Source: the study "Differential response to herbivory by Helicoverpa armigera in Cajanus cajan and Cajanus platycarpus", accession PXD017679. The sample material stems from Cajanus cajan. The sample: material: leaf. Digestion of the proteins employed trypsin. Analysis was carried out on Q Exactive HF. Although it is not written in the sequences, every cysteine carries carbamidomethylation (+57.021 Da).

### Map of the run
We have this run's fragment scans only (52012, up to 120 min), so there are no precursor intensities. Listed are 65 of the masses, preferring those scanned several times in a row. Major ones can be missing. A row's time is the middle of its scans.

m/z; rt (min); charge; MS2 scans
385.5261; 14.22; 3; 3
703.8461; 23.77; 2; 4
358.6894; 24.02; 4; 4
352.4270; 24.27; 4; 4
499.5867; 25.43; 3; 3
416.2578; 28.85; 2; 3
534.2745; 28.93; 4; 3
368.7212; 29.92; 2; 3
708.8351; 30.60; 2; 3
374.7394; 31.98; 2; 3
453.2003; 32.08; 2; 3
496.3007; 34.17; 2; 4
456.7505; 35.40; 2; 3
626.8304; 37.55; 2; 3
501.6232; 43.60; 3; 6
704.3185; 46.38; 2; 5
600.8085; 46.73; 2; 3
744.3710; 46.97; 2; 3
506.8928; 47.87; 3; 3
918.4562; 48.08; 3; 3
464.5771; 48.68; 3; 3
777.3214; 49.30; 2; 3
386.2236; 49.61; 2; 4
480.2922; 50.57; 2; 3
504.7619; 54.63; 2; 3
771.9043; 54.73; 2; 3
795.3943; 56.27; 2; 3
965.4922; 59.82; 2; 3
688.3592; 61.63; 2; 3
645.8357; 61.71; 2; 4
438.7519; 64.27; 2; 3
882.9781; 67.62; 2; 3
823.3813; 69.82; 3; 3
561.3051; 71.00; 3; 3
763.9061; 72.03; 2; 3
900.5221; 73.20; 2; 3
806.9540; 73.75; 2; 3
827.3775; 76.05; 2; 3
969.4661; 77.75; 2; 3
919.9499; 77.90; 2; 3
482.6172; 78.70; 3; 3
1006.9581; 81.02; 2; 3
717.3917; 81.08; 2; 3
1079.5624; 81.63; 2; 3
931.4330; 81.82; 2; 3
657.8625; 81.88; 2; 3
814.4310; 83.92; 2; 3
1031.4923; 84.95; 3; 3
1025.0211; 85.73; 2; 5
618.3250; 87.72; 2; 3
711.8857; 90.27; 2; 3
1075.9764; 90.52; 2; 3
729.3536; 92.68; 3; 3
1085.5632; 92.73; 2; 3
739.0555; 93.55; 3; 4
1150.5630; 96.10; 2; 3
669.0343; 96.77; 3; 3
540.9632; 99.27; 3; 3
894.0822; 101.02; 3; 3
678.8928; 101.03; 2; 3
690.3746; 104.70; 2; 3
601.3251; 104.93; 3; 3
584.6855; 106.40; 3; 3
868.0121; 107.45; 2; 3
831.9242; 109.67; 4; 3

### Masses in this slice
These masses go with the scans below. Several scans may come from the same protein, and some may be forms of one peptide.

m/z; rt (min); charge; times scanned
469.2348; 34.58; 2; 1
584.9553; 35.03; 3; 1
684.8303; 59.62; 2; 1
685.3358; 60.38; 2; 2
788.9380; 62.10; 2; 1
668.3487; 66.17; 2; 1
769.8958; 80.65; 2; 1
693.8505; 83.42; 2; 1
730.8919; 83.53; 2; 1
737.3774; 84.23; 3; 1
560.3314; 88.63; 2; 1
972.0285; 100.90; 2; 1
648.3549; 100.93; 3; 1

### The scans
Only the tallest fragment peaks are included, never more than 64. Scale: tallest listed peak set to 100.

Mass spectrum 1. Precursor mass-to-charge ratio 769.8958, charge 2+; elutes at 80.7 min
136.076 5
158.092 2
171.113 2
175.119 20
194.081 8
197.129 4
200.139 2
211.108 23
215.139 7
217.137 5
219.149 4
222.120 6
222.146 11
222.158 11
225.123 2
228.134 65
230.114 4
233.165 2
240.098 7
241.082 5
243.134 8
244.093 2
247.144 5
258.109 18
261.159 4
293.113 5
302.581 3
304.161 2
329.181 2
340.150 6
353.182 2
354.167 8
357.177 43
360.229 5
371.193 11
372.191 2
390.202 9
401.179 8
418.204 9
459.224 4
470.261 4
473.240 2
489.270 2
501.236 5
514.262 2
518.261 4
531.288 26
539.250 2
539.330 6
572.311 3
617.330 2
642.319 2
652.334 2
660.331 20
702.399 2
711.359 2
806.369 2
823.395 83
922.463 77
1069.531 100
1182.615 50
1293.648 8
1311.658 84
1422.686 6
Best hit: VQELFVYEINER
Conf.: 99%
Protein: allene-oxide cyclase (KK1_002432, A0A151SN37)
Peak annotations:
imm(Y)	136.08
y1-NH3	158.09
y1	175.12
a2	200.14
b2-NH3	211.11
EL-CO internal	215.14
FV-CO internal	219.15
EL-H2O internal	225.12
b2	228.13
QE-CO internal	230.11
LF-CO internal	233.17
QE-H2O internal	240.10
EL internal	243.13
NE internal	244.09
FV internal	247.14
QE internal	258.11
LF internal	261.16
YE internal	293.11
y2	304.16
a3	329.18
b3-NH3	340.15
QEL-H2O internal	353.18
b3	357.18
LFV internal	360.23
QEL internal	371.19
ELF-H2O internal	372.19
ELF internal	390.20
y3-NH3	401.18
y3	418.20
b4	470.26
ELFV internal	489.27
y4-NH3	514.26
QELF internal	518.26
y4	531.29
FVYE internal	539.25
b5	617.33
y5-H2O	642.32
y5	660.33
y11-H2O 2+	711.36
y6-NH3	806.37
y6	823.40
y7	922.46
y8	1069.53
y9	1182.62
y10-H2O	1293.65
y10	1311.66
y11-NH3	1422.69

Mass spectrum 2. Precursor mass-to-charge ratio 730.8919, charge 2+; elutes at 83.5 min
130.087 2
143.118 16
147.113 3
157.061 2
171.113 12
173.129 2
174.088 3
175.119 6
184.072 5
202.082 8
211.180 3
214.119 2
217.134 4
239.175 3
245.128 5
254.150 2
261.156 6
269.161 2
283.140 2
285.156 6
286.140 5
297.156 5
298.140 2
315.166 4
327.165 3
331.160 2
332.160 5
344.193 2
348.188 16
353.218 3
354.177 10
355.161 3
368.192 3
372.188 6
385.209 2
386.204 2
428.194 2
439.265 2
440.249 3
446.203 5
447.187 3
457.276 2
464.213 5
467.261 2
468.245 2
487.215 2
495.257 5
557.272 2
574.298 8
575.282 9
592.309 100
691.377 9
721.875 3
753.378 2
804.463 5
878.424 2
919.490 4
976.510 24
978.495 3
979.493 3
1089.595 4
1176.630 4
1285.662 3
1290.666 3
Best hit: AVNSLGDLVPFSNK
Conf.: 99%
Protein: allene-oxide cyclase (KK1_002432, A0A151SN37)
Peak annotations:
y1-NH3	130.09
a2	143.12
y1	147.11
b2	171.11
NS-CO internal	174.09
NS-H2O internal	184.07
NS internal	202.08
VN internal	214.12
PF-CO internal	217.13
PF internal	245.13
y2	261.16
b3	285.16
LGD internal	286.14
NSL-H2O internal	297.16
NSL internal	315.17
y3-NH3	331.16
PFS internal	332.16
a4	344.19
y3	348.19
b4-H2O	354.18
b4-NH3	355.16
b4	372.19
GDLV internal	385.21
PFSN internal	446.20
b5-H2O	467.26
b5-NH3	468.25
y4	495.26
y5-H2O	574.30
y5-NH3	575.28
y5	592.31
y6	691.38
b8-NH3	753.38
y7	804.46
y8	919.49
y9	976.51
y10	1089.60
y11	1176.63
y12	1290.67

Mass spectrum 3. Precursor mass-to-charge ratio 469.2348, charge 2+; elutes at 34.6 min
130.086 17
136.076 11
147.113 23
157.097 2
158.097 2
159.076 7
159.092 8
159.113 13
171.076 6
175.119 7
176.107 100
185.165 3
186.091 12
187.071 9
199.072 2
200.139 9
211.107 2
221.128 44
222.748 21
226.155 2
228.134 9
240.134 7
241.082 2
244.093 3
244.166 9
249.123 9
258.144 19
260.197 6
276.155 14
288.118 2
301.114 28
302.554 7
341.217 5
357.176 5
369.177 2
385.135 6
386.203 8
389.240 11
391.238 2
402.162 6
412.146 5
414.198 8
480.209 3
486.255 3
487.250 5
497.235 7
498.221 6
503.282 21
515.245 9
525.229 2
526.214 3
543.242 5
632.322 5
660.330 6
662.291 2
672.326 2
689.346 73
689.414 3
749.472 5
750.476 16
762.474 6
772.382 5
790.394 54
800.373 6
Best hit: FTGENLEK
Conf.: 99%
Protein: Auxin-induced protein PCNT115 family (KK1_007677, A0A151U6W4)
Peak annotations:
y1-NH3	130.09
y1	147.11
TG internal	159.08
GE internal	187.07
NL-CO internal	200.14
a2	221.13
NL internal	228.13
EN internal	244.09
b2	249.12
y2-H2O	258.14
y2	276.16
TGE internal	288.12
GEN internal	301.11
ENL internal	357.18
y3	389.24
TGEN internal	402.16
GENL internal	414.20
y4-NH3	486.26
y4	503.28
y5	632.32
y6	689.35
y7-H2O	772.38
y7	790.39

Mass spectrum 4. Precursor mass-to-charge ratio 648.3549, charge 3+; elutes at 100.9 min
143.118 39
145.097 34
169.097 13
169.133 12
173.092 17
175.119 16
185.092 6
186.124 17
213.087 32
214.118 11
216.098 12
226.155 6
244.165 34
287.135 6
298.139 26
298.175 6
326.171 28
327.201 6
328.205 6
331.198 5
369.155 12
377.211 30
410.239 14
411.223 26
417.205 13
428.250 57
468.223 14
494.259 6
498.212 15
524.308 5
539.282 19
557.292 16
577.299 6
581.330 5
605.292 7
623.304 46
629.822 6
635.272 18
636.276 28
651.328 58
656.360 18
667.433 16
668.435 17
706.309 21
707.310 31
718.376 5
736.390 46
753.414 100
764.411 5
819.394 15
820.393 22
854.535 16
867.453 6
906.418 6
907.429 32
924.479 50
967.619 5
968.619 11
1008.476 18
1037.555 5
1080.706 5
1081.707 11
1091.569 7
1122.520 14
Best hit: GIPDLPAELLGNPVEPSPK
Conf.: 99%
Protein: allene-oxide cyclase (KK1_002432, A0A151SN37)
Peak annotations:
a2	143.12
y2-H2O	226.16
y2	244.17
PAE internal	298.14
IPD internal	326.17
y3	331.20
y7 2+	377.21
y4-H2O	410.24
y4-NH3	411.22
y4	428.25
PDLPA internal	494.26
PAELL internal	524.31
y5-H2O	539.28
y5	557.29
PAELLG internal	581.33
PDLPAE internal	623.30
y6	656.36
y7-NH3	736.39
y7	753.41
y8	867.45
y9	924.48
y10	1037.56

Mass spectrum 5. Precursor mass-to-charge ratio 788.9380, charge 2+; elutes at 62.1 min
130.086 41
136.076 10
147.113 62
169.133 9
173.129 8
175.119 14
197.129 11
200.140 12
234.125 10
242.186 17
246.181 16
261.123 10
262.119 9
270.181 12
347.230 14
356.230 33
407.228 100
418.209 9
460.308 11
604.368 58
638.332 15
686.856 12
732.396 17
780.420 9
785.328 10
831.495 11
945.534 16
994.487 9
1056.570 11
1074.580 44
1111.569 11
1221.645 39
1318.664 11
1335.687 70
Best hit: LKNFENNIGSLTVK
Conf.: 99%
Protein: Auxin-induced protein PCNT115 family (KK1_007677, A0A151U6W4)
Peak annotations:
y1-NH3	130.09
y1	147.11
NF-CO internal	234.13
b2	242.19
y2	246.18
NF internal	262.12
y3	347.23
b3	356.23
y4	460.31
y6	604.37
y13 2+	732.40
precursor-NH3 2+	780.42
y8	831.50
y9	945.53
y10-H2O	1056.57
y10	1074.58
y11	1221.65
y12-NH3	1318.66
y12	1335.69

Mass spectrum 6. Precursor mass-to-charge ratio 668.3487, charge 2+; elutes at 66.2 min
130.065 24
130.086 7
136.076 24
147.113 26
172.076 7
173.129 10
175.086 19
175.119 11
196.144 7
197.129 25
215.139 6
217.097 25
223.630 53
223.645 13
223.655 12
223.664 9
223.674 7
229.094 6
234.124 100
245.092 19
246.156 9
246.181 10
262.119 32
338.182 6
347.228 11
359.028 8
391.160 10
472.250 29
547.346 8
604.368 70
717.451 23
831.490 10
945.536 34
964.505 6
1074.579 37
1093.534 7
Relative to scan 5, the neutral mass is about 241.18 Da lighter. The peaks in common include that scan's y1, y2, y3, y6, y8, y9 and y10.
Best hit: NFENNIGSLTVK
Conf.: 99%
Protein: Auxin-induced protein PCNT115 family (KK1_007677, A0A151U6W4)
Peak annotations:
y1-NH3	130.09
y1	147.11
LT-H2O internal	197.13
LT internal	215.14
NN internal	229.09
a2	234.12
b2-NH3	245.09
y2	246.18
b2	262.12
y3	347.23
b3	391.16
y5	547.35
y6	604.37
y7	717.45
y8	831.49
y9	945.54
y10	1074.58

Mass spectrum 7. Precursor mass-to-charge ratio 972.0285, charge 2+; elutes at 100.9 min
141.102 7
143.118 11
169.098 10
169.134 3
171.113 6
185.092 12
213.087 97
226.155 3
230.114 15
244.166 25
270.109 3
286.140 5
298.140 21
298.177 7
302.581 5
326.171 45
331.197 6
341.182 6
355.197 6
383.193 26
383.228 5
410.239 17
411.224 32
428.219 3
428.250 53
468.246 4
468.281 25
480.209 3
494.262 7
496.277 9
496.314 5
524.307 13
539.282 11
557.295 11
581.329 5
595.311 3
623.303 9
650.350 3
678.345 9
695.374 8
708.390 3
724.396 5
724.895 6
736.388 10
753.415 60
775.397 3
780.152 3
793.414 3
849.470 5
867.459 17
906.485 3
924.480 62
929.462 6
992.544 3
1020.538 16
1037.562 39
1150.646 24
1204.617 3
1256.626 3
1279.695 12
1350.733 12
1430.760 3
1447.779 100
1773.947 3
Same neutral mass as scan 4, at another charge and at about the same time. Recurring here: that scan's y2, y3, y4, y5, y7, y8, y9 and y10.
Best hit: GIPDLPAELLGNPVEPSPK
Conf.: 99%
Protein: allene-oxide cyclase (KK1_002432, A0A151SN37)
Peak annotations:
PA-CO internal	141.10
a2	143.12
PA internal	169.10
b2	171.11
PS internal	185.09
PD internal	213.09
y2-H2O	226.16
y2	244.17
PAE internal	298.14
IPD internal	326.17
y3	331.20
a4	355.20
b4	383.19
y4-H2O	410.24
y4-NH3	411.22
y4	428.25
a5	468.28
PDLPA internal	494.26
b5	496.28
PAELL internal	524.31
y5-H2O	539.28
y5	557.30
PAELLG internal	581.33
PDLPAE internal	623.30
y14 2+	724.40
y14 2+ M+1	724.90
y7-NH3	736.39
y7	753.42
b8-H2O	775.40
b8	793.41
y8	867.46
y9	924.48
y10-NH3	1020.54
y10	1037.56
y11	1150.65
y12	1279.70
y13	1350.73
y14-NH3	1430.76
y14	1447.78

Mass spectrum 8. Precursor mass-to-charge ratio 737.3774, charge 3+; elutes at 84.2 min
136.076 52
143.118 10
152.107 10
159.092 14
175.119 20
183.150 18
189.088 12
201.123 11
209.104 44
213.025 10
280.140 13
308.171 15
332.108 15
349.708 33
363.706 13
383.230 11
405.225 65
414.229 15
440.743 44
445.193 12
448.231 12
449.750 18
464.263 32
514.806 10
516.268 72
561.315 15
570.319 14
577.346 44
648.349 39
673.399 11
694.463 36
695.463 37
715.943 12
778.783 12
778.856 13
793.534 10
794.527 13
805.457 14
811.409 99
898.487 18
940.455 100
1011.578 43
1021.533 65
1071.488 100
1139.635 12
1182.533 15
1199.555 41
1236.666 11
Best hit: AHAVHPITALQMEYSLWSR
Conf.: 99%
Protein: Auxin-induced protein PCNT115 family (KK1_007677, A0A151U6W4)
Peak annotations:
imm(Y)	136.08
imm(W)	159.09
y1	175.12
SL internal	201.12
b2	209.10
b3	280.14
HAV internal	308.17
b7 2+	363.71
PITA internal	383.23
b8-H2O 2+	405.23
b8 2+	414.23
b9-H2O 2+	440.74
y3	448.23
b9 2+	449.75
b5	516.27
y4	561.32
b11 2+	570.32
y5	648.35
y6	811.41
b9	898.49
y7	940.46
b10	1011.58
y8	1071.49
b11	1139.64
y9-NH3	1182.53
y9	1199.56

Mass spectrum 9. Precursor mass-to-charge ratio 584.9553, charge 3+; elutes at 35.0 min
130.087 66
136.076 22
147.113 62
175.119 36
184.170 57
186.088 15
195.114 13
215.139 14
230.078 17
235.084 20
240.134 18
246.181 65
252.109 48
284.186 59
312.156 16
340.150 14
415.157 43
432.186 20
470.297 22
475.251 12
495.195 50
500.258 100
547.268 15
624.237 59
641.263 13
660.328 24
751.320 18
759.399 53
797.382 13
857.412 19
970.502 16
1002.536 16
Best hit: HNDGAEKELVNANDVK
Conf.: 99%
Protein: Nitrate/chlorate transporter (KK1_010270, A0A151TVE9)
Peak annotations:
y1-NH3	130.09
y1	147.11
NA internal	186.09
ND internal	230.08
b2-NH3	235.08
y2	246.18
b2	252.11
NAND internal	415.16
b8-H2O 2+	432.19
KELV internal	470.30
y4	475.25
b5	495.20
b10 2+	547.27
b6	624.24
y6	660.33
y7	759.40

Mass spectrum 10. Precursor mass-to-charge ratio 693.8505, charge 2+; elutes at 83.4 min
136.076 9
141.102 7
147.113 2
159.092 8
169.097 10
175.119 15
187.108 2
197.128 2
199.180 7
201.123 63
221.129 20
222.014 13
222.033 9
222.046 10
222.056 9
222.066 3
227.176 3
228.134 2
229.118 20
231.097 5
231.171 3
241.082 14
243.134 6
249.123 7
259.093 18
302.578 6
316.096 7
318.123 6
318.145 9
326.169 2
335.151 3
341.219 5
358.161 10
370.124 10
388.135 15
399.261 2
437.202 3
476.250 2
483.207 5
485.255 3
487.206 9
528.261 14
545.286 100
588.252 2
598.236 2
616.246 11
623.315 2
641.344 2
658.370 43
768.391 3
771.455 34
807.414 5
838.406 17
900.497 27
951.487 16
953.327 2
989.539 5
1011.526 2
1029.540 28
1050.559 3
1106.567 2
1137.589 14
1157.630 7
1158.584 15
Best hit: DIEEEIIPLCR
Conf.: 99%
Protein: Auxin-induced protein PCNT115 family (KK1_007677, A0A151U6W4)
Peak annotations:
y1	175.12
II-CO internal	199.18
a2	201.12
II internal	227.18
b2	229.12
EE-CO internal	231.10
EE-H2O internal	241.08
IE internal	243.13
EE internal	259.09
y2-NH3	318.12
y2	335.15
b3	358.16
EEE-H2O internal	370.12
EEE internal	388.14
b4	487.21
y4-NH3	528.26
y4	545.29
a5	588.25
b5-H2O	598.24
b5	616.25
y5-NH3	641.34
y5	658.37
y6	771.46
y7	900.50
y8-H2O	1011.53
y8	1029.54
y9	1158.58

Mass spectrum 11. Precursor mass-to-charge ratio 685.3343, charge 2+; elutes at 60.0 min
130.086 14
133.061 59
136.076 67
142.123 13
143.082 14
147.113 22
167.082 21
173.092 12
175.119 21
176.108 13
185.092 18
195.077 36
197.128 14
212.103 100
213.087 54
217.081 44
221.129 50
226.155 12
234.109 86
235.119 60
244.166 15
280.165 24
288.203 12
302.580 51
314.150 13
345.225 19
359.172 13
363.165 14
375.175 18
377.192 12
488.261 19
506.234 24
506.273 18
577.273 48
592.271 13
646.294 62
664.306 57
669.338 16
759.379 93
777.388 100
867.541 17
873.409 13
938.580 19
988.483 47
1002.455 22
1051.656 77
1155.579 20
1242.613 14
Best hit: AAEPHASIPNFTN via the M+1 peak
Conf.: 99%
Protein: allene-oxide cyclase (KK1_002432, A0A151SN37)
Peak annotations:
y1	133.06
b2	143.08
PN internal	212.10
y2-NH3	217.08
y2	234.11
PH internal	235.12
PNF internal	359.17
y3-H2O	363.17
b5	506.23
PHASI internal	506.27
b6	577.27
y5	592.27
b7-H2O	646.29
b7	664.31
b8-H2O	759.38
b8	777.39
b10	988.48

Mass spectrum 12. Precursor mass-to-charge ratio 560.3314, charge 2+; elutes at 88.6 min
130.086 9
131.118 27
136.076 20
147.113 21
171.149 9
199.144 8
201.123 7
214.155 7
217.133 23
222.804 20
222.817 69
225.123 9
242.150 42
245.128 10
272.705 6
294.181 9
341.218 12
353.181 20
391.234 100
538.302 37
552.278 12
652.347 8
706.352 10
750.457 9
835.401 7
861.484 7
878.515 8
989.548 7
Best hit: LQQLVFPFK
Conf.: 99%
Protein: allene-oxide cyclase (KK1_002432, A0A151SN37)
Peak annotations:
y1-NH3	130.09
y1	147.11
a2	214.16
FP-CO internal	217.13
b2-NH3	225.12
b2	242.15
FP internal	245.13
y2	294.18
QLV internal	341.22
b3-NH3	353.18
y3	391.23
y4	538.30
y6	750.46
y7-NH3	861.48
y7	878.52
y8-NH3	989.55

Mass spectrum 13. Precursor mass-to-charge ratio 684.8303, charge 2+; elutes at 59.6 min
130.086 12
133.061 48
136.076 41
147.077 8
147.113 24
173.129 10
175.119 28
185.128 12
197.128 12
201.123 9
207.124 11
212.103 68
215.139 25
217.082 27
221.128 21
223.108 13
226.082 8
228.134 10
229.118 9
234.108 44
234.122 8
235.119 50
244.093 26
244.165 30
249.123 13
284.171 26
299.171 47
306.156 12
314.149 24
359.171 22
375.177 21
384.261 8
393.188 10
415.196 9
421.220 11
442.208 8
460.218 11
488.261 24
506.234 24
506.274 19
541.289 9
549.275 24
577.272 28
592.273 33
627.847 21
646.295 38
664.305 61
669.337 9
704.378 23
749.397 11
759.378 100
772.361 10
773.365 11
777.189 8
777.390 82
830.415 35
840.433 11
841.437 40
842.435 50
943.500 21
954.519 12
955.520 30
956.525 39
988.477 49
Best hit: AAEPHASIPNFTN
Conf.: 99%
Protein: allene-oxide cyclase (KK1_002432, A0A151SN37)
Peak annotations:
y1	133.06
y2-NH3	217.08
y2	234.11
PHA internal	306.16
PNF internal	359.17
PHAS internal	393.19
PNFT internal	460.22
b5	506.23
PHASI internal	506.27
y10 2+	549.28
b6	577.27
y5	592.27
b7-H2O	646.30
b7	664.31
a8	749.40
b8-H2O	759.38
b8	777.39
b10	988.48

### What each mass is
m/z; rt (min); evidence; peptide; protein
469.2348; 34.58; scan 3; FTGENLEK; Auxin-induced protein PCNT115 family (A0A151U6W4)
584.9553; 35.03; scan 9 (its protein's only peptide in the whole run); HNDGAEKELVNANDVK; Nitrate/chlorate transporter (A0A151TVE9) (rests on one peptide)
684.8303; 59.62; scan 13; AAEPHASIPNFTN; allene-oxide cyclase (A0A151SN37)
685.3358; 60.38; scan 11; AAEPHASIPNFTN via the M+1 peak; allene-oxide cyclase (A0A151SN37)
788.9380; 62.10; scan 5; LKNFENNIGSLTVK; Auxin-induced protein PCNT115 family (A0A151U6W4)
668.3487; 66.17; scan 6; NFENNIGSLTVK; Auxin-induced protein PCNT115 family (A0A151U6W4)
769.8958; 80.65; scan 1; VQELFVYEINER; allene-oxide cyclase (A0A151SN37)
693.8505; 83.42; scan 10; DIEEEIIPLCR; Auxin-induced protein PCNT115 family (A0A151U6W4)
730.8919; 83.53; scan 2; AVNSLGDLVPFSNK; allene-oxide cyclase (A0A151SN37)
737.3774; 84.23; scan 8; AHAVHPITALQMEYSLWSR; Auxin-induced protein PCNT115 family (A0A151U6W4)
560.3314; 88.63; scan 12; LQQLVFPFK; allene-oxide cyclase (A0A151SN37)
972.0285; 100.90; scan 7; GIPDLPAELLGNPVEPSPK; allene-oxide cyclase (A0A151SN37)
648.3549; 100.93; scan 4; GIPDLPAELLGNPVEPSPK; allene-oxide cyclase (A0A151SN37)

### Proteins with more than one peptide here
- Scans 1, 2, 4, 7, 11, 12 and 13: 5 peptides of allene-oxide cyclase (KK1_002432, A0A151SN37). These scans cover residues 74-85, 99-112, 189-197, 206-224 and 233-245 of its 245 residues.
- Scans 3, 5, 6, 8 and 10: 5 peptides of Auxin-induced protein PCNT115 family (KK1_007677, A0A151U6W4). These scans cover residues 172-201, 239-246 and 289-302 of its 342 residues.